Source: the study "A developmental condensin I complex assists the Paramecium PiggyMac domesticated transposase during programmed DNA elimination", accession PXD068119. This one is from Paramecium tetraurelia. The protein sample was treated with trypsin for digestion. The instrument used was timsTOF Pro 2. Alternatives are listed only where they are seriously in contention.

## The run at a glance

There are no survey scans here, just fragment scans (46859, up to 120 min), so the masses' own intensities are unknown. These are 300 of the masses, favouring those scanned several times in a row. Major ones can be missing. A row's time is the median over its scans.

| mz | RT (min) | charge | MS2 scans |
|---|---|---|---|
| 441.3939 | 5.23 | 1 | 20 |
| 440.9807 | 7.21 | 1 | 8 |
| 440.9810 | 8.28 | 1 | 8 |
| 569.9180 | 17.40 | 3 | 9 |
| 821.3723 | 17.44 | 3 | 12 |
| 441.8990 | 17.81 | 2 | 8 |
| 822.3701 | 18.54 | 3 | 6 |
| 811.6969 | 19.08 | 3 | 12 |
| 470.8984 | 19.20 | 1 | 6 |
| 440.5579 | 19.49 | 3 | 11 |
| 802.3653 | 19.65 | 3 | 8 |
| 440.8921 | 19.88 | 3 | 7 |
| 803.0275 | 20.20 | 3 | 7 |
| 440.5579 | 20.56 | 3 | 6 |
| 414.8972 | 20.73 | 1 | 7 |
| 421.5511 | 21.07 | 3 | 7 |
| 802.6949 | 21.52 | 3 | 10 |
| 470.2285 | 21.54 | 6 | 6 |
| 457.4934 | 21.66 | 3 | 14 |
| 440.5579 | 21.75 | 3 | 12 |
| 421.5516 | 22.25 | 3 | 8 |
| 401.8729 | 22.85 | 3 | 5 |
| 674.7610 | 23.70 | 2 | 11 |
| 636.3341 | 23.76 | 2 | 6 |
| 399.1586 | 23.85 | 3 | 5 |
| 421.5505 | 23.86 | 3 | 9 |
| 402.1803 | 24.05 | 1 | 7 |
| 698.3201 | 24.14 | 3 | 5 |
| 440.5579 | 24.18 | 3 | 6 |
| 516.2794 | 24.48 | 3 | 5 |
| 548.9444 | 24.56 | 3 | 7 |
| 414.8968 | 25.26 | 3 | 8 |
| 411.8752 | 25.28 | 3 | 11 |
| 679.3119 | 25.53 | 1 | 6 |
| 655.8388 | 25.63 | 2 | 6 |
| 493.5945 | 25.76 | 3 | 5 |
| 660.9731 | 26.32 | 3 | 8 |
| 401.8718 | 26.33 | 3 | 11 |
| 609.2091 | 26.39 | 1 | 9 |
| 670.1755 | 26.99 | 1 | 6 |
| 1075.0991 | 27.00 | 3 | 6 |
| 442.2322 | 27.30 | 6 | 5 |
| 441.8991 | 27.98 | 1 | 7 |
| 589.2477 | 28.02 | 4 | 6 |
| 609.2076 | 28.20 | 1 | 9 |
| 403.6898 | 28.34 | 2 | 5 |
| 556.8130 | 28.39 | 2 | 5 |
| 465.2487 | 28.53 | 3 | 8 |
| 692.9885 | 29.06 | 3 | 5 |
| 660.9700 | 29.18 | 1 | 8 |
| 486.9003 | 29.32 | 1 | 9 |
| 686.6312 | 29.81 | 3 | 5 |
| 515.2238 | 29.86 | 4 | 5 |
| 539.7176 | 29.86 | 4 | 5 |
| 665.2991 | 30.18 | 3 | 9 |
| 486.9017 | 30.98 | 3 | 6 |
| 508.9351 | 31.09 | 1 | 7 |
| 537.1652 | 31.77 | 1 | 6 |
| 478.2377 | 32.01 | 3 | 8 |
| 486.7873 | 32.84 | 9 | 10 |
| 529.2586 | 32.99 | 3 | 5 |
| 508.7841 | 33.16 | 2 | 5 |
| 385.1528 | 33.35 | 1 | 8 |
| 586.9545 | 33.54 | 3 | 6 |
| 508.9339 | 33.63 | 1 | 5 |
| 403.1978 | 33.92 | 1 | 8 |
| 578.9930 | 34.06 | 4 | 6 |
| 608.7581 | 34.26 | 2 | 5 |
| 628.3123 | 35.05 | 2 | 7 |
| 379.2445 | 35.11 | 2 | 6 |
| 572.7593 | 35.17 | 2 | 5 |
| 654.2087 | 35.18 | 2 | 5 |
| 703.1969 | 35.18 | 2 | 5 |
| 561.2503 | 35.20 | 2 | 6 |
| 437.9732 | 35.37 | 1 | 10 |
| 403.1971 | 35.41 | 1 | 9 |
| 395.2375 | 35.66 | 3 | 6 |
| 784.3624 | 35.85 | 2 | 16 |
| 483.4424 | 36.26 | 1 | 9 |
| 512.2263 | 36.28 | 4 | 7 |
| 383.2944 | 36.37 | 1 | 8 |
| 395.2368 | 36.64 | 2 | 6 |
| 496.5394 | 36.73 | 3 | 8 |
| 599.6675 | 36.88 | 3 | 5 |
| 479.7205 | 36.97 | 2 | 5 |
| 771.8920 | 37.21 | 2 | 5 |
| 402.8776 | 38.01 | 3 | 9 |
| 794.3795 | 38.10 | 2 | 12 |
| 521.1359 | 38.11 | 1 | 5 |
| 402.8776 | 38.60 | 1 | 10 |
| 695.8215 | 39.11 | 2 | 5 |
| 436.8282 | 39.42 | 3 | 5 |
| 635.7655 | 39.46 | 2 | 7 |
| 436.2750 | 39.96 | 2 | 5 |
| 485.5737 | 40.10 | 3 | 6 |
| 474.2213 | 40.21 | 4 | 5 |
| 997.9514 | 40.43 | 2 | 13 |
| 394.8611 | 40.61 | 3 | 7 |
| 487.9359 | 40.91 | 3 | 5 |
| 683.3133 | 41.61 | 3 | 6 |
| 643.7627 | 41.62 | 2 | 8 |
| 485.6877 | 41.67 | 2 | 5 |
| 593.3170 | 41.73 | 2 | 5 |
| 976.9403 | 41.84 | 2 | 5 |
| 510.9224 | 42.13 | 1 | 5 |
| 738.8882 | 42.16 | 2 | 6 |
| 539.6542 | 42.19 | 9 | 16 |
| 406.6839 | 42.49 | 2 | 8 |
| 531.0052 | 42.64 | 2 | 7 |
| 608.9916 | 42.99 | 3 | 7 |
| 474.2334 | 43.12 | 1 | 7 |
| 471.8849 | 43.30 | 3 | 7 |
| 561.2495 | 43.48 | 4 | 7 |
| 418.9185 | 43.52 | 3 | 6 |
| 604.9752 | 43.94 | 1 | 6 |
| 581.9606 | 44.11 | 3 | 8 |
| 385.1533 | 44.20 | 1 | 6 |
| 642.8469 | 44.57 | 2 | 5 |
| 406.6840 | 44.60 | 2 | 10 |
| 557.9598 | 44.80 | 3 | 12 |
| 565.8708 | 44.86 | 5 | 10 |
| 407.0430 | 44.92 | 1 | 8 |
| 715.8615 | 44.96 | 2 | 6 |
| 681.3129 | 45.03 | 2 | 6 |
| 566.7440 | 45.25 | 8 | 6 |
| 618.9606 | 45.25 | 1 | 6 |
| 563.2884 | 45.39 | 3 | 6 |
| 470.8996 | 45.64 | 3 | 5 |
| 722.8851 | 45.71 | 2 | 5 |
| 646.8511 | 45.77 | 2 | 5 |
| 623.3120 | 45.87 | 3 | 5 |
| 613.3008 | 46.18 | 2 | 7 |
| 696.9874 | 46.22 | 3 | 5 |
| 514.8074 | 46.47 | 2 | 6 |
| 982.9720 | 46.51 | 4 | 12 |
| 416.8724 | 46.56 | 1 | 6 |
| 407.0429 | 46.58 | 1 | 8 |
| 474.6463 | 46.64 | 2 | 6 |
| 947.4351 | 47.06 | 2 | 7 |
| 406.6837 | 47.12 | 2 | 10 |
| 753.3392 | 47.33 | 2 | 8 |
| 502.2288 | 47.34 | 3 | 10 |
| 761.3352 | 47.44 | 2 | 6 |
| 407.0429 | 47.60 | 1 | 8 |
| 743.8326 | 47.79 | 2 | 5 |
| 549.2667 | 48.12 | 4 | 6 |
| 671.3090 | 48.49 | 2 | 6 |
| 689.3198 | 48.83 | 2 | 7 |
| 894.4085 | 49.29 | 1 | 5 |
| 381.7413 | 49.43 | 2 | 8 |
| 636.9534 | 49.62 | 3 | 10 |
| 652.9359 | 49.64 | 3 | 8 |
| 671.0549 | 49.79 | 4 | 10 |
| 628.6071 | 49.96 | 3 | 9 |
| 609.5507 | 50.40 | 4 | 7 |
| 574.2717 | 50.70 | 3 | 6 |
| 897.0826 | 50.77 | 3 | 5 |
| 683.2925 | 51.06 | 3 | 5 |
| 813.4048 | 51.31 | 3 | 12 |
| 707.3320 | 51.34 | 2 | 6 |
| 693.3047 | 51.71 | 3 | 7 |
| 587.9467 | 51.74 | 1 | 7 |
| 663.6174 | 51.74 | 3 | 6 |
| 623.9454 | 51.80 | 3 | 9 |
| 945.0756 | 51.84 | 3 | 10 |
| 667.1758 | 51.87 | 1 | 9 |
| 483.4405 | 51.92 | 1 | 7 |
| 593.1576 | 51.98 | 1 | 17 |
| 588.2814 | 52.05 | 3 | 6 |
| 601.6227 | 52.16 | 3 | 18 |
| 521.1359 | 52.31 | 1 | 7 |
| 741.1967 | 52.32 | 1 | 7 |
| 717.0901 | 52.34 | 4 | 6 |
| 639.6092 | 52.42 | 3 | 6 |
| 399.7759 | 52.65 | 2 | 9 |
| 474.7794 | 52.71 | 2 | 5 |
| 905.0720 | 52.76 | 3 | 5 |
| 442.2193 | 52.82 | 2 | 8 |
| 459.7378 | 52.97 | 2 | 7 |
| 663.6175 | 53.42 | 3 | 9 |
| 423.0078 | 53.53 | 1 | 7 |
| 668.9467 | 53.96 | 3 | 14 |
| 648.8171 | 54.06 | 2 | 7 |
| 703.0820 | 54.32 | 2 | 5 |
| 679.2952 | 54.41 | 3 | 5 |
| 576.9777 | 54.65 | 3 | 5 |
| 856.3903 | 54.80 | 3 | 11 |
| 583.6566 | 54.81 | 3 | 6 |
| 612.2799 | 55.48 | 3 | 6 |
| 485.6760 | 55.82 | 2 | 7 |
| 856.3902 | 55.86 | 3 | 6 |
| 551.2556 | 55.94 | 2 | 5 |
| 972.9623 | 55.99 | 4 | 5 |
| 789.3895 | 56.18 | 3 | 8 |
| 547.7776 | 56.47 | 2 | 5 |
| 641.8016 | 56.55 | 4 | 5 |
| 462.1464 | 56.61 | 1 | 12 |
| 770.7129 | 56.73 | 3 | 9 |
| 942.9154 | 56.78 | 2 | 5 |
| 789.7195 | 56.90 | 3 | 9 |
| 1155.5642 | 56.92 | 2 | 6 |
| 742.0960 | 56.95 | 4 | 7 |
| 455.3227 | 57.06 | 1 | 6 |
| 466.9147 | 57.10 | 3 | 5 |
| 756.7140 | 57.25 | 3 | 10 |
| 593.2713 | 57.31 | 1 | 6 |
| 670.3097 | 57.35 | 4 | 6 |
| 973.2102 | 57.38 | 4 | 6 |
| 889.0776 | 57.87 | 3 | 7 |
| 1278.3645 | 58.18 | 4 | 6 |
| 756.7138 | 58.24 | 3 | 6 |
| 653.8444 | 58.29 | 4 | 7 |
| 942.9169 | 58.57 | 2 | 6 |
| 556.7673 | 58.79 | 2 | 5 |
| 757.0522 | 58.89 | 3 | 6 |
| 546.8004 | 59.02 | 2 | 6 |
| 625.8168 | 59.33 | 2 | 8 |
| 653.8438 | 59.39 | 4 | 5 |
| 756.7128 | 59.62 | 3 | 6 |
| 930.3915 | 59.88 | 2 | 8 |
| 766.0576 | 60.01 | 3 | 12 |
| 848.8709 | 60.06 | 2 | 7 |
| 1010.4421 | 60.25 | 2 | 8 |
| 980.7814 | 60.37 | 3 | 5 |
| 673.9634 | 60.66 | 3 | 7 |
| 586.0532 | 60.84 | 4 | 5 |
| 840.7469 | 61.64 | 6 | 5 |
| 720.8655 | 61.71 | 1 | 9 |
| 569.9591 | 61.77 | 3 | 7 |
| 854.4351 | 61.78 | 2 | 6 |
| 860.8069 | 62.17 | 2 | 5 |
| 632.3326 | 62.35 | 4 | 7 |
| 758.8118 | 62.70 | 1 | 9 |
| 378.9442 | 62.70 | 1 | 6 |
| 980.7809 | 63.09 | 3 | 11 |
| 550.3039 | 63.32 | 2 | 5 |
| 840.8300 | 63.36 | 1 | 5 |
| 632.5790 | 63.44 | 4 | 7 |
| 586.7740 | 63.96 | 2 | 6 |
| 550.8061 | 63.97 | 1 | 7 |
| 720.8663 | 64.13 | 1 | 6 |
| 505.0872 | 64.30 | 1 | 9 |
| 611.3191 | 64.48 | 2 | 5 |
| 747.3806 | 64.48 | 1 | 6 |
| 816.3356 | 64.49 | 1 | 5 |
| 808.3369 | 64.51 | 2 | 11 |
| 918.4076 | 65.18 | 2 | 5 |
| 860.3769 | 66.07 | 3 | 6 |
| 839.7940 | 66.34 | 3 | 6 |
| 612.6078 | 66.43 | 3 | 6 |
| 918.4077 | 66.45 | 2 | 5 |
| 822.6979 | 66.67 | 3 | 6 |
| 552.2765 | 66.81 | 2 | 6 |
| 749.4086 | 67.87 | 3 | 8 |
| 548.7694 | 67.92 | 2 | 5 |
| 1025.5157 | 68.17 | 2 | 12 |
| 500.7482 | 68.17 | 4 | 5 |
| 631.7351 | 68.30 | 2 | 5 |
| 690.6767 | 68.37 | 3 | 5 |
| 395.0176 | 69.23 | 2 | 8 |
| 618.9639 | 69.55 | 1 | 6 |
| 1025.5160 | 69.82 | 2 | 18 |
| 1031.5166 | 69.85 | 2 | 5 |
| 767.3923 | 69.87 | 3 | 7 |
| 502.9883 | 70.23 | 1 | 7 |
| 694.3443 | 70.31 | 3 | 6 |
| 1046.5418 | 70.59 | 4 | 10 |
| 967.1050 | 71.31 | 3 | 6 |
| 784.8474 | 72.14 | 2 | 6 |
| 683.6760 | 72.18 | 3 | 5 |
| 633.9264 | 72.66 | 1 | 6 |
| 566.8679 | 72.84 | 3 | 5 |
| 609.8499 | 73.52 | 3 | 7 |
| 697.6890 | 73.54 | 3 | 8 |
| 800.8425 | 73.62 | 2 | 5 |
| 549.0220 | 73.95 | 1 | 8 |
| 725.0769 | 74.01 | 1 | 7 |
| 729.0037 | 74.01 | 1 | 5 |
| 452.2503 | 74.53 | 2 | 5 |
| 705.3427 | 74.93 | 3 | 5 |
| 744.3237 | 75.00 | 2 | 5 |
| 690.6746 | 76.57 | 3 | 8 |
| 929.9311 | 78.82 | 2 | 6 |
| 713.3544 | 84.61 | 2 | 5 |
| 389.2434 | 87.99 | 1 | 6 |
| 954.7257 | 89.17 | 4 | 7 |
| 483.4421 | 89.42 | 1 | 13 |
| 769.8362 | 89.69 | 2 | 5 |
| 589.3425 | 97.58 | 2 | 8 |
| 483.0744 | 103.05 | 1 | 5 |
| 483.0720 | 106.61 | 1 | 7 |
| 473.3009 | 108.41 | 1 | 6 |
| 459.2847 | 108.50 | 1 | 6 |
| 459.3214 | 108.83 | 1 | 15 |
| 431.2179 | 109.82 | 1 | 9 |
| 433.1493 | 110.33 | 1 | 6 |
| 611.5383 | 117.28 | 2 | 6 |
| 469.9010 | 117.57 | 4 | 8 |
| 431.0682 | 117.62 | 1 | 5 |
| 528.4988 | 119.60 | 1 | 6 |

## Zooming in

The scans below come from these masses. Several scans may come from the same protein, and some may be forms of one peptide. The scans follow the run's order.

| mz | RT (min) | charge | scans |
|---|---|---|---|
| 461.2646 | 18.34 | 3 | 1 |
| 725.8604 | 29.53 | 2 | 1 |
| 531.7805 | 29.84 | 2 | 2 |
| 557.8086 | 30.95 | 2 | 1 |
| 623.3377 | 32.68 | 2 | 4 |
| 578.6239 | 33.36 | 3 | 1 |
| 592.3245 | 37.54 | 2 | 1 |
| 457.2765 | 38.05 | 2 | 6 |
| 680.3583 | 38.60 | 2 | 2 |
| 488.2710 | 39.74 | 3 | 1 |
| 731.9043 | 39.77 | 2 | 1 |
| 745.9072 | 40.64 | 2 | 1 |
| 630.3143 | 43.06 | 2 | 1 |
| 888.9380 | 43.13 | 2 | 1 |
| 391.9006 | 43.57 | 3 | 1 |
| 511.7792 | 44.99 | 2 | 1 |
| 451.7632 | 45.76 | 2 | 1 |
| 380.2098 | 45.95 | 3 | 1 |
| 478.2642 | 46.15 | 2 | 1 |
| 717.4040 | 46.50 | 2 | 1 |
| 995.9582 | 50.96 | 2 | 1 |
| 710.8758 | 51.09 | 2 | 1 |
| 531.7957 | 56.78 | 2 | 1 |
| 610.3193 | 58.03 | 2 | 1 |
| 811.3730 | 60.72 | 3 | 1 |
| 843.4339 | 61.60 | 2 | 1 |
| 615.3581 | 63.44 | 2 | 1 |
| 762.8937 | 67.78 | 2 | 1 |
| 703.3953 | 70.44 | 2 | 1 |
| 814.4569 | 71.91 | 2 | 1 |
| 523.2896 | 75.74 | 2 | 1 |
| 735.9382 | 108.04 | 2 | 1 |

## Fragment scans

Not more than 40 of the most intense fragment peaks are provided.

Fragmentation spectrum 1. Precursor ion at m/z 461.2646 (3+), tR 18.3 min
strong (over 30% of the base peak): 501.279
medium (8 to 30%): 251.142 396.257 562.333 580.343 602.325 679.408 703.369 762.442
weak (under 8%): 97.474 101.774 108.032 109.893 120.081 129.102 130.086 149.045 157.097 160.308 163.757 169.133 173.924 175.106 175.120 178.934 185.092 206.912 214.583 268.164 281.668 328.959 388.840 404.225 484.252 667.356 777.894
Possible identities: {"KPVAPSVTTPTQR": "near certain, 99%"}
Protein: dihydrolipoyllysine-residue succinyltransferase (GSPATT00019551001, A0DS30)
Peak annotations:
| m/z | ion |
|---|---|
| 157.097 | internal-PS-CO |
| 175.120 | y1 |
| 185.092 | internal-PS |
| 251.142 | y4^2+ |
| 268.164 | internal-PVA |
| 281.668 | b6-H2O^2+ |
| 396.257 | b4 |
| 404.225 | y3 |
| 484.252 | y4-NH3 |
| 501.279 | y4 |
| 562.333 | b6-H2O |
| 580.343 | b6 |
| 602.325 | y5 |
| 679.408 | b7 |
| 703.369 | y6 |
| 762.442 | b8-H2O |

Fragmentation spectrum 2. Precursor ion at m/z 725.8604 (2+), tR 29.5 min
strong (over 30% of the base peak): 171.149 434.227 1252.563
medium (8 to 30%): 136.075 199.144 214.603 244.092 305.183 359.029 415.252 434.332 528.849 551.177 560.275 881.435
Possible identities: {"VVDQQSNFVESAK": "very likely, 90%"}
Protein: Uncharacterized protein (GSPATT00029226001, A0BI23)
Peak annotations:
| m/z | ion |
|---|---|
| 171.149 | a2 |
| 199.144 | b2 |
| 244.092 | internal-DQ |
| 305.183 | y3 |
| 434.227 | y4 |
| 560.275 | y10-H2O^2+ |
| 881.435 | y8 |
| 1252.563 | y11 |

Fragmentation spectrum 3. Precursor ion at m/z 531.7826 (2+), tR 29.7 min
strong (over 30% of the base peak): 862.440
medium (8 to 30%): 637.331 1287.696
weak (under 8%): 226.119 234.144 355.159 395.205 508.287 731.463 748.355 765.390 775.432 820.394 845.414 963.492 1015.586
Possible identities: {"VTPQEIGYR": "near certain, 99%"}
Protein: Fructose-bisphosphate aldolase (GSPATT00025729001, A0EDL8)
Peak annotations:
| m/z | ion |
|---|---|
| 226.119 | internal-PQ |
| 355.159 | internal-PQE |
| 395.205 | y3 |
| 508.287 | y4 |
| 637.331 | y5 |
| 748.355 | y6-NH3 |
| 765.390 | y6 |
| 845.414 | y7-NH3 |
| 862.440 | y7 |
| 963.492 | y8 |

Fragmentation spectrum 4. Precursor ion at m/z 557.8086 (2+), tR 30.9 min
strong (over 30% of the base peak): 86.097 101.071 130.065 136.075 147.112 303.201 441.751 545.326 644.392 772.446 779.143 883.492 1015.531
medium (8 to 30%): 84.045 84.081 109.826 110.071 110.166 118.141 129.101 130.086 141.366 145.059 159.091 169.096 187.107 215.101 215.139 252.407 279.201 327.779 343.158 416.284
Possible identities: {"VDQQVEIGVK": "near certain, 99%"}
Protein: Nucleoplasmin-like domain-containing protein (GSPATT00006207001, A0C0N7)
Peak annotations:
| m/z | ion |
|---|---|
| 84.045 | imm(E-H2O) |
| 84.081 | imm(K-NH3) |
| 86.097 | imm(L/I) |
| 101.071 | imm(Q) |
| 129.101 | y1-H2O |
| 130.086 | y1-NH3 |
| 147.112 | y1 |
| 187.107 | a2 |
| 215.101 | b2 |
| 303.201 | y3 |
| 343.158 | b3 |
| 416.284 | y4 |
| 441.751 | y8-H2O^2+ |
| 545.326 | y5 |
| 644.392 | y6 |
| 772.446 | y7 |
| 1015.531 | y9 |

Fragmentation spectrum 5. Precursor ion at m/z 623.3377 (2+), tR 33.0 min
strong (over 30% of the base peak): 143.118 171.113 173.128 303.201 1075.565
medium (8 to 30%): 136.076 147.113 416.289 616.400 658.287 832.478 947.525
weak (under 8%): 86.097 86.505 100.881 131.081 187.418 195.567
Possible identities: {"AVENSETVIGVK": "near certain, 99%"}
Protein: Proteasome alpha-type subunits domain-containing protein (GSPATT00038556001, A0CI35)
Peak annotations:
| m/z | ion |
|---|---|
| 86.097 | imm(L/I) |
| 143.118 | a2 |
| 147.113 | y1 |
| 171.113 | b2 |
| 303.201 | y3 |
| 416.289 | y4 |
| 616.400 | y6 |
| 832.478 | y8 |
| 1075.565 | y10 |

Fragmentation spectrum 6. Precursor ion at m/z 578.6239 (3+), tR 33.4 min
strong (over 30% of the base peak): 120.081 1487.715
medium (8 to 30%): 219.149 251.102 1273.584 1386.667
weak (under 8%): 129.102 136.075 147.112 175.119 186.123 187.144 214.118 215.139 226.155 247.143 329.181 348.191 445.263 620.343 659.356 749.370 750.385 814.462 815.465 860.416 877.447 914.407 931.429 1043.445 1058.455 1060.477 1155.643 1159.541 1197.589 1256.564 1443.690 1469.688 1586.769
Possible identities: {"FVTINVENNEENRR": "near certain, 99%"}
Protein: Fructose-bisphosphate aldolase (GSPATT00025729001, A0EDL8)
Peak annotations:
| m/z | ion |
|---|---|
| 120.081 | imm(F) |
| 175.119 | y1 |
| 186.123 | internal-NV-CO |
| 187.144 | internal-TI-CO |
| 214.118 | internal-NV |
| 215.139 | internal-TI |
| 219.149 | a2 |
| 247.143 | b2 |
| 329.181 | internal-TIN |
| 348.191 | b3 |
| 445.263 | y3 |
| 914.407 | y7-NH3 |
| 931.429 | y7 |
| 1043.445 | y8-NH3 |
| 1060.477 | y8 |
| 1159.541 | y9 |
| 1256.564 | y10-NH3 |
| 1273.584 | y10 |
| 1386.667 | y11 |
| 1487.715 | y12 |
| 1586.769 | y13 |

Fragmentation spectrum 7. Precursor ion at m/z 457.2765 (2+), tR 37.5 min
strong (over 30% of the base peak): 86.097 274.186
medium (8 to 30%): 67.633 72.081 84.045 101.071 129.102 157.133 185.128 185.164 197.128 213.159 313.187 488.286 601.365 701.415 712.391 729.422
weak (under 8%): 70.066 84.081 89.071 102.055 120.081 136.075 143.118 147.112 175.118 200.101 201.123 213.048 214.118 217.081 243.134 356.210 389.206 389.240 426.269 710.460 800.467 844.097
Possible identities: {"LAQIVDVR": "near certain, 99%"}
Protein: Rhodanese domain-containing protein (GSPATT00004646001, A0BIA7)
Peak annotations:
| m/z | ion |
|---|---|
| 72.081 | imm(V) |
| 84.045 | imm(Q-NH3) |
| 86.097 | imm(L/I) |
| 101.071 | imm(Q) |
| 157.133 | a2 |
| 175.118 | y1 |
| 185.128 | b2 |
| 185.164 | internal-IV-CO |
| 200.101 | internal-AQ |
| 213.159 | internal-IV |
| 274.186 | y2 |
| 313.187 | b3 |
| 356.210 | y6-H2O^2+ |
| 426.269 | b4 |
| 488.286 | y4 |
| 601.365 | y5 |
| 712.391 | y6-NH3 |
| 729.422 | y6 |
| 800.467 | y7 |

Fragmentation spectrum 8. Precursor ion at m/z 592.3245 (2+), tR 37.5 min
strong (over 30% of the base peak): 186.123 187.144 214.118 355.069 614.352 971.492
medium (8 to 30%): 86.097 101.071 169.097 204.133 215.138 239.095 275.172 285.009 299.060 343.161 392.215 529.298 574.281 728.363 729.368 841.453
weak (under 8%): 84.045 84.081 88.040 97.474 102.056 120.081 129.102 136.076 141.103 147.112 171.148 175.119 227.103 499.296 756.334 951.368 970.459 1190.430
Possible identities: {"TLQINDAPVGR": "near certain, 99%"}
Protein: thioredoxin-dependent peroxiredoxin (GSPATT00026354001, A0EFE0)
Peak annotations:
| m/z | ion |
|---|---|
| 84.045 | imm(Q-NH3) |
| 86.097 | imm(L/I) |
| 88.040 | imm(D) |
| 101.071 | imm(Q) |
| 175.119 | y1 |
| 187.144 | a2 |
| 215.138 | b2 |
| 499.296 | y5 |
| 728.363 | y7 |
| 841.453 | y8 |

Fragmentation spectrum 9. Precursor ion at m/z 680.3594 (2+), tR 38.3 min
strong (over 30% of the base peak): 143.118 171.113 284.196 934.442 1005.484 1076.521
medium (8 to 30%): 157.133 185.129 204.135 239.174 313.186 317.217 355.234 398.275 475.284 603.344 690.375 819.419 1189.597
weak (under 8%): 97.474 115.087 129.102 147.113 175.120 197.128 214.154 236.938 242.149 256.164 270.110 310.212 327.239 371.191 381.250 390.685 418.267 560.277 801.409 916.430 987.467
Possible identities: {"GILAADESQGTIGK": "near certain, 99%"}
Protein: Fructose-bisphosphate aldolase (GSPATT00025729001, A0EDL8)
Peak annotations:
| m/z | ion |
|---|---|
| 129.102 | y1-H2O |
| 143.118 | a2 |
| 147.113 | y1 |
| 157.133 | internal-LA-CO |
| 171.113 | b2 |
| 185.129 | internal-LA |
| 204.135 | y2 |
| 256.164 | internal-LAA |
| 284.196 | b3 |
| 317.217 | y3 |
| 327.239 | a4 |
| 355.234 | b4 |
| 371.191 | internal-LAAD |
| 418.267 | y4 |
| 475.284 | y5 |
| 603.344 | y6 |
| 690.375 | y7 |
| 801.409 | y8-H2O |
| 819.419 | y8 |
| 916.430 | y9-H2O |
| 934.442 | y9 |
| 987.467 | y10-H2O |
| 1005.484 | y10 |
| 1076.521 | y11 |
| 1189.597 | y12 |

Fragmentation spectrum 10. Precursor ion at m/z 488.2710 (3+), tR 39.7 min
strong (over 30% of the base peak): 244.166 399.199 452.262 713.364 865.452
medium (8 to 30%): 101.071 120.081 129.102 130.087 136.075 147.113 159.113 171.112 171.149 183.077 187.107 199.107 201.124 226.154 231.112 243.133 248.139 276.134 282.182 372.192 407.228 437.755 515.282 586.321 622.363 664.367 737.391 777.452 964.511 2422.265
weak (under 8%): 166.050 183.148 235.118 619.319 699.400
Possible identities: {"AQLSVVGADGLPHAK": "very likely, 90%"}
Protein: Peptidase M20 dimerisation domain-containing protein (GSPATT00008688001, A0CN80)
Peak annotations:
| m/z | ion |
|---|---|
| 101.071 | imm(Q) |
| 129.102 | y1-H2O |
| 130.087 | y1-NH3 |
| 147.113 | y1 |
| 183.077 | b2-NH3 |
| 201.124 | y2-NH3 |
| 452.262 | y4 |
| 622.363 | y6 |
| 737.391 | y7 |
| 865.452 | y9 |
| 964.511 | y10 |

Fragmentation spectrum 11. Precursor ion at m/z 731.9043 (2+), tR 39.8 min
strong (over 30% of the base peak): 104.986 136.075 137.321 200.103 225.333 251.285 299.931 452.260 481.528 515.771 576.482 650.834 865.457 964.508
The same neutral mass as scan 10, at another charge and at about the same time. Shared peaks include scan 10's y4, y9 and y10.
Possible identities: {"AQLSVVGADGLPHAK": "very likely, 90%"}
Protein: Peptidase M20 dimerisation domain-containing protein (GSPATT00008688001, A0CN80)
Peak annotations:
| m/z | ion |
|---|---|
| 200.103 | b2 |
| 452.260 | y4 |
| 865.457 | y9 |
| 964.508 | y10 |

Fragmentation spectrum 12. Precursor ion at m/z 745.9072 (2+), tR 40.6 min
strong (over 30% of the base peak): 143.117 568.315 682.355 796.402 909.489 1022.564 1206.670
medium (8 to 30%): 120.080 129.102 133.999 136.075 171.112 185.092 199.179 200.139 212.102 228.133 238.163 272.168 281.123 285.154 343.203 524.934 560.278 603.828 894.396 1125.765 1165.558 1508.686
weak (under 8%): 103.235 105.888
Possible identities: {"AVNPSLLNNPQAPR": "near certain, 99%"}
Protein: Ubiquitin-like domain-containing protein (GSPATT00028334001, A0BFI2)
Peak annotations:
| m/z | ion |
|---|---|
| 143.117 | a2 |
| 171.112 | b2 |
| 185.092 | internal-PS |
| 200.139 | internal-LN-CO |
| 212.102 | internal-NP |
| 228.133 | internal-LN |
| 272.168 | y2 |
| 285.154 | b3 |
| 343.203 | y3 |
| 568.315 | y5 |
| 603.828 | y11^2+ |
| 682.355 | y6 |
| 796.402 | y7 |
| 909.489 | y8 |
| 1022.564 | y9 |
| 1206.670 | y11 |

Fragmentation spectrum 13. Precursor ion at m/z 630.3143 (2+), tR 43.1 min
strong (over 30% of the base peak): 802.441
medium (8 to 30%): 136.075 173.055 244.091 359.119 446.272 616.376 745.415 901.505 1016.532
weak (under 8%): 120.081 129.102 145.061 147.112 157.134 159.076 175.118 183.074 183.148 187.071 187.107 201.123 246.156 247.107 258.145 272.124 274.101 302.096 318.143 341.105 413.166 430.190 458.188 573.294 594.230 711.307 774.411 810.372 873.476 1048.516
Possible identities: {"GDADVGEGISLAR": "near certain, 99%"}
Protein: Profilin (GSPATT00015289001, A0DBH7)
Peak annotations:
| m/z | ion |
|---|---|
| 145.061 | a2 |
| 159.076 | internal-DA-CO |
| 173.055 | b2 |
| 175.118 | y1 |
| 187.071 | internal-DA |
| 201.123 | internal-IS |
| 244.091 | b3 |
| 246.156 | y2 |
| 258.145 | internal-GIS |
| 272.124 | internal-DVG |
| 302.096 | internal-DAD |
| 341.105 | b4-H2O |
| 359.119 | b4 |
| 430.190 | a5 |
| 446.272 | y4 |
| 458.188 | b5 |
| 616.376 | y6 |
| 745.415 | y7 |
| 802.441 | y8 |
| 901.505 | y9 |
| 1016.532 | y10 |

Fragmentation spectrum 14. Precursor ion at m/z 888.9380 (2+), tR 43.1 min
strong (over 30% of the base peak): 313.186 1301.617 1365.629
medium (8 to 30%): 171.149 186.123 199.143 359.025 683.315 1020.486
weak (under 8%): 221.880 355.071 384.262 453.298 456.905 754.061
Possible identities: {"VVNVPTM(+15.99)GDSITEGDVK": "very likely, 90%"}
Protein: dihydrolipoyllysine-residue succinyltransferase (GSPATT00019551001, A0DS30)
Peak annotations:
| m/z | ion |
|---|---|
| 171.149 | a2 |
| 199.143 | b2 |
| 313.186 | b3 |
| 683.315 | y13^2+ |
| 1020.486 | y10 |
| 1301.617 | y13-CH4SO |
| 1365.629 | y13 |

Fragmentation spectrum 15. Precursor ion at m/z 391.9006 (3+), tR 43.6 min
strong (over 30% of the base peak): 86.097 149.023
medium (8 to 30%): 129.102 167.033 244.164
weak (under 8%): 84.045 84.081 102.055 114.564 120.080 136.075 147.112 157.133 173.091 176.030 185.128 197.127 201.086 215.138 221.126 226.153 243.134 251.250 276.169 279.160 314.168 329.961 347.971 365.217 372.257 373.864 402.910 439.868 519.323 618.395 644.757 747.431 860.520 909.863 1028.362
Possible identities: {"LAELEVFKPK": "near certain, 99%"}
Protein: Uncharacterized protein (GSPATT00002794001, A0DQS7)
Peak annotations:
| m/z | ion |
|---|---|
| 84.045 | imm(E-H2O) |
| 84.081 | imm(K-NH3) |
| 86.097 | imm(L/I) |
| 102.055 | imm(E) |
| 120.080 | imm(F) |
| 129.102 | y1-H2O |
| 147.112 | y1 |
| 157.133 | a2 |
| 185.128 | b2 |
| 226.153 | y2-H2O |
| 244.164 | y2 |
| 314.168 | b3 |
| 365.217 | y6-H2O^2+ |
| 372.257 | y3 |
| 519.323 | y4 |
| 618.395 | y5 |
| 747.431 | y6 |
| 860.520 | y7 |

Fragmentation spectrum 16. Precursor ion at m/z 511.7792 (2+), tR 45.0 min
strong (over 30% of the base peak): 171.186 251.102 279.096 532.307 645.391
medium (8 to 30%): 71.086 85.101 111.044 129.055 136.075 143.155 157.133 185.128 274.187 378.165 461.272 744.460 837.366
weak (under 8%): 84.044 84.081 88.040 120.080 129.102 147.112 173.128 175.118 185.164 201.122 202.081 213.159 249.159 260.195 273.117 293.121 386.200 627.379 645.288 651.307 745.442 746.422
Possible identities: {"DYVLASNLK": "near certain, 99%"}
Protein: Peptidase M20 dimerisation domain-containing protein (GSPATT00008688001, A0CN80)
Peak annotations:
| m/z | ion |
|---|---|
| 84.081 | imm(K-NH3) |
| 88.040 | a1 |
| 129.102 | y1-H2O |
| 136.075 | imm(Y) |
| 147.112 | y1 |
| 157.133 | internal-LA-CO |
| 185.128 | internal-LA |
| 185.164 | internal-VL-CO |
| 202.081 | internal-SN |
| 213.159 | internal-VL |
| 251.102 | a2 |
| 260.195 | y2 |
| 273.117 | internal-ASN |
| 279.096 | b2 |
| 378.165 | b3 |
| 386.200 | internal-LASN |
| 461.272 | y4 |
| 532.307 | y5 |
| 627.379 | y6-H2O |
| 645.391 | y6 |
| 744.460 | y7 |

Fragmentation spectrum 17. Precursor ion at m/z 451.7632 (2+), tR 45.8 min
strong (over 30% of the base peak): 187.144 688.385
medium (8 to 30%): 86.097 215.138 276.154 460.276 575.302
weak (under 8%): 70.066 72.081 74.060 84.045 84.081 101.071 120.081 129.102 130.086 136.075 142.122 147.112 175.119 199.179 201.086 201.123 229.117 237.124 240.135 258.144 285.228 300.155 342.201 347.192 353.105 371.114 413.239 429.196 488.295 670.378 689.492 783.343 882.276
Possible identities: {"TLIDLAEK": "near certain, 99%"}
Protein: dihydrolipoyllysine-residue succinyltransferase (GSPATT00019551001, A0DS30)
Peak annotations:
| m/z | ion |
|---|---|
| 74.060 | a1 |
| 84.045 | imm(E-H2O) |
| 84.081 | imm(K-NH3) |
| 86.097 | imm(L/I) |
| 129.102 | y1-H2O |
| 130.086 | y1-NH3 |
| 147.112 | y1 |
| 187.144 | a2 |
| 201.086 | internal-AE |
| 201.123 | internal-ID-CO |
| 215.138 | b2 |
| 229.117 | internal-ID |
| 258.144 | y2-H2O |
| 276.154 | y2 |
| 300.155 | internal-DLA |
| 342.201 | internal-LID |
| 347.192 | y3 |
| 413.239 | internal-IDLA |
| 429.196 | internal-DLAE |
| 460.276 | y4 |
| 575.302 | y5 |
| 670.378 | y6-H2O |
| 688.385 | y6 |

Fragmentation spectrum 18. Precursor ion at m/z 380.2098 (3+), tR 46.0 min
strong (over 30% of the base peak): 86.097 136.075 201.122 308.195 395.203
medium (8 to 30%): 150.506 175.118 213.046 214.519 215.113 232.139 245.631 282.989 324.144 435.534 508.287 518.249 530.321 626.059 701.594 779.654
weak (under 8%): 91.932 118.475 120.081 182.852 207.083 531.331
Possible identities: {"WHPPLIYGR": "very likely, 95%"}
Protein: Profilin (GSPATT00015289001, A0DBH7)
Peak annotations:
| m/z | ion |
|---|---|
| 86.097 | imm(L/I) |
| 136.075 | imm(Y) |
| 175.118 | y1 |
| 215.113 | y2-NH3 |
| 232.139 | y2 |
| 308.195 | internal-PPL |
| 324.144 | b2 |
| 395.203 | y3 |
| 508.287 | y4 |
| 518.249 | b4 |

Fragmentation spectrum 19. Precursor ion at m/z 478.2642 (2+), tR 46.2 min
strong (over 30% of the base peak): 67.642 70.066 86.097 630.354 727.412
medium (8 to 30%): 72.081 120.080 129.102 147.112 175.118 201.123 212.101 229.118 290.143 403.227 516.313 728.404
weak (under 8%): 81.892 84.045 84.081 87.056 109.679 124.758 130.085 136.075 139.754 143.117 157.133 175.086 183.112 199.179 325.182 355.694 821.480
Possible identities: {"LDPNILDR": "near certain, 99%"}
Protein: T-complex protein 1 subunit eta (GSPATT00003544001, A0E5W4)
Peak annotations:
| m/z | ion |
|---|---|
| 70.066 | imm(P) |
| 86.097 | imm(L/I) |
| 87.056 | imm(N) |
| 175.118 | y1 |
| 201.123 | a2 |
| 212.101 | internal-PN |
| 229.118 | b2 |
| 290.143 | y2 |
| 355.694 | y6-NH3^2+ |
| 403.227 | y3 |
| 516.313 | y4 |
| 630.354 | y5 |
| 727.412 | y6 |

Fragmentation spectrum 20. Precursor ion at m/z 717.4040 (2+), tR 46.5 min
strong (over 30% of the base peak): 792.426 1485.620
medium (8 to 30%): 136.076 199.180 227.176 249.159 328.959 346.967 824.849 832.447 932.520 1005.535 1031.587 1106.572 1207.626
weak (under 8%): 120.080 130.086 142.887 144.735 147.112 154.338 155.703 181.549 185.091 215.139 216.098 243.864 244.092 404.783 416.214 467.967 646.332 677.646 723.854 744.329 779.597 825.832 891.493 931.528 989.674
Possible identities: {"LLTTNVPYNATVK": "near certain, 99%"}
Protein: Peptidase M20 dimerisation domain-containing protein (GSPATT00008688001, A0CN80)
Peak annotations:
| m/z | ion |
|---|---|
| 130.086 | y1-NH3 |
| 136.076 | imm(Y) |
| 147.112 | y1 |
| 199.180 | a2 |
| 215.139 | internal-LT |
| 216.098 | internal-TN |
| 227.176 | b2 |
| 416.214 | internal-TTNV |
| 792.426 | y7 |
| 891.493 | y8 |
| 1005.535 | y9 |
| 1106.572 | y10 |
| 1207.626 | y11 |

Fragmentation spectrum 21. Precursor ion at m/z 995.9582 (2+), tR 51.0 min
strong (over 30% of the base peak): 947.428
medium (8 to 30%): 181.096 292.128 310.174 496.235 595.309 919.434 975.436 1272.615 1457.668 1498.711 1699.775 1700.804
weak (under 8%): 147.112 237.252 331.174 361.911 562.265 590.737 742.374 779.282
Possible identities: {"YQGGQGGASNESLFVADYK": "very likely, 90%"}
Protein: Fructose-bisphosphate aldolase (GSPATT00025729001, A0EDL8)
Peak annotations:
| m/z | ion |
|---|---|
| 147.112 | y1 |
| 292.128 | b2 |
| 310.174 | y2 |
| 496.235 | y4 |
| 595.309 | y5 |
| 742.374 | y6 |
| 1272.615 | y11 |
| 1457.668 | y14 |
| 1699.775 | y17 |

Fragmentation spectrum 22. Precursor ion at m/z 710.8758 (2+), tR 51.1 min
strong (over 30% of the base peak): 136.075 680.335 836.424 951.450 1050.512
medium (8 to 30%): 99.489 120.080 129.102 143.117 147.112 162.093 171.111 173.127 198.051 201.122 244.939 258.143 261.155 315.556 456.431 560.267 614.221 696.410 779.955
Possible identities: {"VASLVDGVGSFQNK": "near certain, 99%"}
Protein: Uncharacterized protein (GSPATT00033924001, A0C0Y1)
Peak annotations:
| m/z | ion |
|---|---|
| 120.080 | imm(F) |
| 129.102 | y1-H2O |
| 143.117 | a2 |
| 147.112 | y1 |
| 171.111 | b2 |
| 173.127 | internal-SL-CO |
| 201.122 | internal-SL |
| 258.143 | b3 |
| 261.155 | y2 |
| 680.335 | y6 |
| 836.424 | y8 |
| 951.450 | y9 |
| 1050.512 | y10 |

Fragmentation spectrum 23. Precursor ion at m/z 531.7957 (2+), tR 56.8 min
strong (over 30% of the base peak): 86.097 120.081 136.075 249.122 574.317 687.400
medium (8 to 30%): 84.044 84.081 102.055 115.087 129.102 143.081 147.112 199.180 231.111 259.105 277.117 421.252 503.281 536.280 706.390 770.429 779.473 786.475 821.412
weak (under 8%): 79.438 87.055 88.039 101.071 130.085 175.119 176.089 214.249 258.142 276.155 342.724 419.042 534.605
Possible identities: {"EFVLANLEK": "near certain, 99%"}
Protein: Nucleoplasmin-like domain-containing protein (GSPATT00006207001, A0C0N7)
Peak annotations:
| m/z | ion |
|---|---|
| 84.044 | imm(E-H2O) |
| 84.081 | imm(K-NH3) |
| 86.097 | imm(L/I) |
| 87.055 | imm(N) |
| 102.055 | a1 |
| 120.081 | imm(F) |
| 129.102 | y1-H2O |
| 130.085 | y1-NH3 |
| 147.112 | y1 |
| 249.122 | a2 |
| 258.142 | y2-H2O |
| 259.105 | b2-H2O |
| 276.155 | y2 |
| 277.117 | b2 |
| 503.281 | y4 |
| 574.317 | y5 |
| 687.400 | y6 |
| 786.475 | y7 |

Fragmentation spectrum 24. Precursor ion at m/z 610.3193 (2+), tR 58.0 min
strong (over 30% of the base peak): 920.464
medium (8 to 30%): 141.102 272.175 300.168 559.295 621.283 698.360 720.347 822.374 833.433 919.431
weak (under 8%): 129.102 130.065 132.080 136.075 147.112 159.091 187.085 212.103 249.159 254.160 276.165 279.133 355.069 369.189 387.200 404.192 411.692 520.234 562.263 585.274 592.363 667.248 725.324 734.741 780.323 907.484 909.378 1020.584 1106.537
Possible identities: {"LWSLVTDETR": "near certain, 99%"}
Protein: Chromosome undetermined scaffold_26, whole genome shotgun sequence (GSPATT00003984001, A0CSD8)
Peak annotations:
| m/z | ion |
|---|---|
| 159.091 | imm(W) |
| 272.175 | a2 |
| 276.165 | y2 |
| 300.168 | b2 |
| 369.189 | b3-H2O |
| 387.200 | b3 |
| 520.234 | y4 |
| 621.283 | y5 |
| 720.347 | y6 |
| 833.433 | y7 |
| 920.464 | y8 |
| 1106.537 | y9 |

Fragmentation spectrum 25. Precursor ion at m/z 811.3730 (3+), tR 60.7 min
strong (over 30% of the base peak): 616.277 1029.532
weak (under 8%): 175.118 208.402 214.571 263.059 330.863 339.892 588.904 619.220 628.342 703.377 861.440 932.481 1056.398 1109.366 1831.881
Possible identities: {"AESSQYQDM(+15.99)YAIPASANVLSDR": "very likely, 90%"}
Protein: Proteasome alpha-type subunits domain-containing protein (GSPATT00038556001, A0CI35)
Peak annotations:
| m/z | ion |
|---|---|
| 175.118 | y1 |
| 703.377 | y6 |
| 861.440 | y8 |
| 932.481 | y9 |
| 1029.532 | y10 |
| 1056.398 | b9 |

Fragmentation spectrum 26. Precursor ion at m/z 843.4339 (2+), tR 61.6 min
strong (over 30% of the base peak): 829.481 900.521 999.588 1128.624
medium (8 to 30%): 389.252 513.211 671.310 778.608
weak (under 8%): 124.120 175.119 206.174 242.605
Possible identities: {"QENWEVAQQALLTR": "very likely, 90%"}
Protein: Fructose-bisphosphate aldolase (GSPATT00025729001, A0EDL8)
Peak annotations:
| m/z | ion |
|---|---|
| 175.119 | y1 |
| 389.252 | y3 |
| 829.481 | y7 |
| 900.521 | y8 |
| 999.588 | y9 |
| 1128.624 | y10 |

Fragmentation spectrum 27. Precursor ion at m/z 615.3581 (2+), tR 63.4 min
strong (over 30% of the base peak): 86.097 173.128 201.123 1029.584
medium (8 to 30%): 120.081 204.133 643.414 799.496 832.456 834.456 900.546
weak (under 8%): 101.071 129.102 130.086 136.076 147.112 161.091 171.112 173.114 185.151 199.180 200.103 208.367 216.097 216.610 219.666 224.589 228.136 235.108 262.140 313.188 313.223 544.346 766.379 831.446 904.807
Possible identities: {"SIETGVVNLLGK": "near certain, 99%"}
Protein: a variant or close relative of Uncharacterized protein (GSPATT00002794001, A0DQS7)
Peak annotations:
| m/z | ion |
|---|---|
| 86.097 | imm(L/I) |
| 129.102 | y1-H2O |
| 130.086 | y1-NH3 |
| 147.112 | y1 |
| 171.112 | internal-LG |
| 173.128 | a2 |
| 201.123 | b2 |
| 204.133 | y2 |
| 228.136 | internal-NL |
| 313.188 | internal-VVN |
| 544.346 | y5 |
| 643.414 | y6 |
| 799.496 | y8 |
| 900.546 | y9 |
| 1029.584 | y10 |

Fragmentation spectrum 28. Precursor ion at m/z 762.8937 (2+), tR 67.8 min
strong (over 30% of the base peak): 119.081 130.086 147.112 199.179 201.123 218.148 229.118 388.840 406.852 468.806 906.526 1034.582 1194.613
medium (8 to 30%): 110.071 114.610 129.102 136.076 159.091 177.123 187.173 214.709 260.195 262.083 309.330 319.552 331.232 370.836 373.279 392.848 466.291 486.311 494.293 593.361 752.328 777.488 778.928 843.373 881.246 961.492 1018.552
Possible identities: {"DLTC(+57.02)QEALVYIAK picked at isotope +1": "near certain, 99%"}
Protein: Proteasome alpha-type subunits domain-containing protein (GSPATT00038556001, A0CI35)
Peak annotations:
| m/z | ion |
|---|---|
| 129.102 | y1-H2O |
| 130.086 | y1-NH3 |
| 136.076 | imm(Y) |
| 147.112 | y1 |
| 201.123 | a2 |
| 218.148 | y2 |
| 229.118 | b2 |
| 262.083 | internal-TC(+57.02) |
| 331.232 | y3 |
| 494.293 | y4 |
| 593.361 | y5 |
| 777.488 | y7 |
| 906.526 | y8 |
| 1034.582 | y9 |
| 1194.613 | y10 |

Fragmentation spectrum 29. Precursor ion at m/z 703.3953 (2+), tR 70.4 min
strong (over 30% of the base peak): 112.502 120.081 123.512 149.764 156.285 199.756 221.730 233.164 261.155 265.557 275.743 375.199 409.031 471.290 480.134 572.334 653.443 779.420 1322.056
Possible identities: {"IFNAFQLTPINK": "very likely, 90%"}
Protein: Uracil-DNA glycosylase (PtUNG, Q3SE66)
Peak annotations:
| m/z | ion |
|---|---|
| 120.081 | imm(F) |
| 233.164 | a2 |
| 261.155 | b2 |
| 375.199 | b3 |
| 471.290 | y4 |
| 572.334 | y5 |

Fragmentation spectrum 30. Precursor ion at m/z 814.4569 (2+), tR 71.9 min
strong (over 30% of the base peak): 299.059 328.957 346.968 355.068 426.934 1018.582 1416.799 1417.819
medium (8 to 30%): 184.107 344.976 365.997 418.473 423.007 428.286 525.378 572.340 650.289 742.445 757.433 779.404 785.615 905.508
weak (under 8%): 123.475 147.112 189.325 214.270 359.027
Possible identities: {"NPPTSLIYGLGSPLAK": "near certain, 99%"}
Protein: Thioredoxin domain-containing protein (GSPATT00000589001, A0CJB1)
Peak annotations:
| m/z | ion |
|---|---|
| 147.112 | y1 |
| 184.107 | a2 |
| 428.286 | y4 |
| 572.340 | y6 |
| 742.445 | y8 |
| 757.433 | y15^2+ |
| 905.508 | y9 |
| 1018.582 | y10 |
| 1416.799 | y14 |

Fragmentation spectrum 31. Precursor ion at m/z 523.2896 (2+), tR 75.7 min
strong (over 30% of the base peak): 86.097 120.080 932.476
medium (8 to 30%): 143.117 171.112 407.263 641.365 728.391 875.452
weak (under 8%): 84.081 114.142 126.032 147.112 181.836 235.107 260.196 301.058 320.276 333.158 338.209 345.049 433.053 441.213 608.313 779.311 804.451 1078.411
Possible identities: {"LGFSSFFIK": "near certain, 99%"}
Protein: dihydrolipoyllysine-residue succinyltransferase (GSPATT00019551001, A0DS30)
Peak annotations:
| m/z | ion |
|---|---|
| 84.081 | imm(K-NH3) |
| 86.097 | imm(L/I) |
| 120.080 | imm(F) |
| 143.117 | a2 |
| 147.112 | y1 |
| 171.112 | b2 |
| 235.107 | internal-FS |
| 260.196 | y2 |
| 407.263 | y3 |
| 641.365 | y5 |
| 728.391 | y6 |
| 875.452 | y7 |
| 932.476 | y8 |

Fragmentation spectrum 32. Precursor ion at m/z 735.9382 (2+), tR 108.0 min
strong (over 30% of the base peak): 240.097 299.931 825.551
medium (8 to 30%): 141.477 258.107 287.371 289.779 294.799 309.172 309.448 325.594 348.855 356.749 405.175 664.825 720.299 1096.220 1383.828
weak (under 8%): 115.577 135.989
Possible identities: {"(+42.01)-SQFLQPTILLLR": "very likely, 90%"}
Protein: T-complex protein 1 subunit eta (GSPATT00003544001, A0E5W4)
Peak annotations:
| m/z | ion |
|---|---|
| 240.097 | b2-H2O |
| 258.107 | b2 |
| 405.175 | b3 |
| 825.551 | y7 |

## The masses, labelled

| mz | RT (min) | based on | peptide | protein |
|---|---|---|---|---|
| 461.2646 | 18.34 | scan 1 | KPVAPSVTTPTQR | dihydrolipoyllysine-residue succinyltransferase (A0DS30) |
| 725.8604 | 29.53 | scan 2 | VVDQQSNFVESAK | Uncharacterized protein (A0BI23) |
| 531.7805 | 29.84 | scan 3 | VTPQEIGYR | Fructose-bisphosphate aldolase (A0EDL8) |
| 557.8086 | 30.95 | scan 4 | VDQQVEIGVK | Nucleoplasmin-like domain-containing protein (A0C0N7) |
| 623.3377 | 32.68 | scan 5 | AVENSETVIGVK | Proteasome alpha-type subunits domain-containing protein (A0CI35) |
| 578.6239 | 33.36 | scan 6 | FVTINVENNEENRR | Fructose-bisphosphate aldolase (A0EDL8) |
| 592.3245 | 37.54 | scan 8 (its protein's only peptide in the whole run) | TLQINDAPVGR | thioredoxin-dependent peroxiredoxin (A0EFE0) (rests on one peptide) |
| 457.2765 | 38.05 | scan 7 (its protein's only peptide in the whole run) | LAQIVDVR | Rhodanese domain-containing protein (A0BIA7) (rests on one peptide) |
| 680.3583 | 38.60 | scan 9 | GILAADESQGTIGK | Fructose-bisphosphate aldolase (A0EDL8) |
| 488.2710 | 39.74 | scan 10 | AQLSVVGADGLPHAK | Peptidase M20 dimerisation domain-containing protein (A0CN80) |
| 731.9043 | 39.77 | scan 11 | AQLSVVGADGLPHAK | Peptidase M20 dimerisation domain-containing protein (A0CN80) |
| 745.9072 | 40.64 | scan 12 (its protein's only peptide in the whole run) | AVNPSLLNNPQAPR | Ubiquitin-like domain-containing protein (A0BFI2) (rests on one peptide) |
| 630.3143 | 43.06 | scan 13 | GDADVGEGISLAR | Profilin (A0DBH7) |
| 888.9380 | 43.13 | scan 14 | VVNVPTM(+15.99)GDSITEGDVK | dihydrolipoyllysine-residue succinyltransferase (A0DS30) |
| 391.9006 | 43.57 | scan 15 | LAELEVFKPK | Uncharacterized protein (A0DQS7) |
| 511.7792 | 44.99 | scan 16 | DYVLASNLK | Peptidase M20 dimerisation domain-containing protein (A0CN80) |
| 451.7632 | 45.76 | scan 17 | TLIDLAEK | dihydrolipoyllysine-residue succinyltransferase (A0DS30) |
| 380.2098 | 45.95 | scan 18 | WHPPLIYGR | Profilin (A0DBH7) |
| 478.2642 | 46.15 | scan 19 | LDPNILDR | T-complex protein 1 subunit eta (A0E5W4) |
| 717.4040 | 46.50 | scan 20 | LLTTNVPYNATVK | Peptidase M20 dimerisation domain-containing protein (A0CN80) |
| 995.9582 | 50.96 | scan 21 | YQGGQGGASNESLFVADYK | Fructose-bisphosphate aldolase (A0EDL8) |
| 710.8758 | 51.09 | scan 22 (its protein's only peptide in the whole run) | VASLVDGVGSFQNK | Uncharacterized protein (A0C0Y1) (rests on one peptide) |
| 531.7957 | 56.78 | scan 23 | EFVLANLEK | Nucleoplasmin-like domain-containing protein (A0C0N7) |
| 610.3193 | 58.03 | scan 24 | LWSLVTDETR | Chromosome undetermined scaffold_26, whole genome shotgun sequence (A0CSD8) |
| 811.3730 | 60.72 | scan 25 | AESSQYQDM(+15.99)YAIPASANVLSDR | Proteasome alpha-type subunits domain-containing protein (A0CI35) |
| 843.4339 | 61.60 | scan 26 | QENWEVAQQALLTR | Fructose-bisphosphate aldolase (A0EDL8) |
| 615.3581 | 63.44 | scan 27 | SIETGVVNLLGK | a variant or close relative of Uncharacterized protein (A0DQS7) |
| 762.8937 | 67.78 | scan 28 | DLTC(+57.02)QEALVYIAK picked at isotope +1 | Proteasome alpha-type subunits domain-containing protein (A0CI35) |
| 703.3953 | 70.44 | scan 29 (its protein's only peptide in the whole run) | IFNAFQLTPINK | PtUNG (rests on one peptide) |
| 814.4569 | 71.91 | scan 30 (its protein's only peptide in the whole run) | NPPTSLIYGLGSPLAK | Thioredoxin domain-containing protein (A0CJB1) (rests on one peptide) |
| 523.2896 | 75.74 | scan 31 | LGFSSFFIK | dihydrolipoyllysine-residue succinyltransferase (A0DS30) |
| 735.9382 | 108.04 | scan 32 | (+42.01)-SQFLQPTILLLR | T-complex protein 1 subunit eta (A0E5W4) |

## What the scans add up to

- Scans 1, 14, 17 and 31: 4 peptides of dihydrolipoyllysine-residue succinyltransferase (GSPATT00019551001, A0DS30). These scans cover residues 28-44, 154-166, 224-232 and 290-297 of its 397 residues.
- Scans 3, 6, 9, 21 and 26: 5 peptides of Fructose-bisphosphate aldolase (GSPATT00025729001, A0EDL8). These scans cover residues 24-37, 39-52, 240-248, 315-328 and 340-358 of its 359 residues.
- Scans 4 and 23: 2 peptides of Nucleoplasmin-like domain-containing protein (GSPATT00006207001, A0C0N7). These scans cover residues 47-55 and 69-78 of its 341 residues.
- Scans 5, 25 and 28: 3 peptides of Proteasome alpha-type subunits domain-containing protein (GSPATT00038556001, A0CI35). These scans cover residues 28-39, 92-113 and 182-194 of its 249 residues.
- Scans 10, 11, 16 and 20: 3 peptides of Peptidase M20 dimerisation domain-containing protein (GSPATT00008688001, A0CN80). These scans cover residues 59-67, 315-329 and 363-375 of its 478 residues.
- Scans 13 and 18: 2 peptides of Profilin (GSPATT00015289001, A0DBH7). These scans cover residues 75-83 and 85-97 of its 146 residues.
- Scans 15 and 27: 2 peptides of Uncharacterized protein (GSPATT00002794001, A0DQS7) or of its close relatives.
- Scans 19 and 32: 2 peptides of T-complex protein 1 subunit eta (GSPATT00003544001, A0E5W4). These scans cover residues 2-13 and 188-195 of its 553 residues.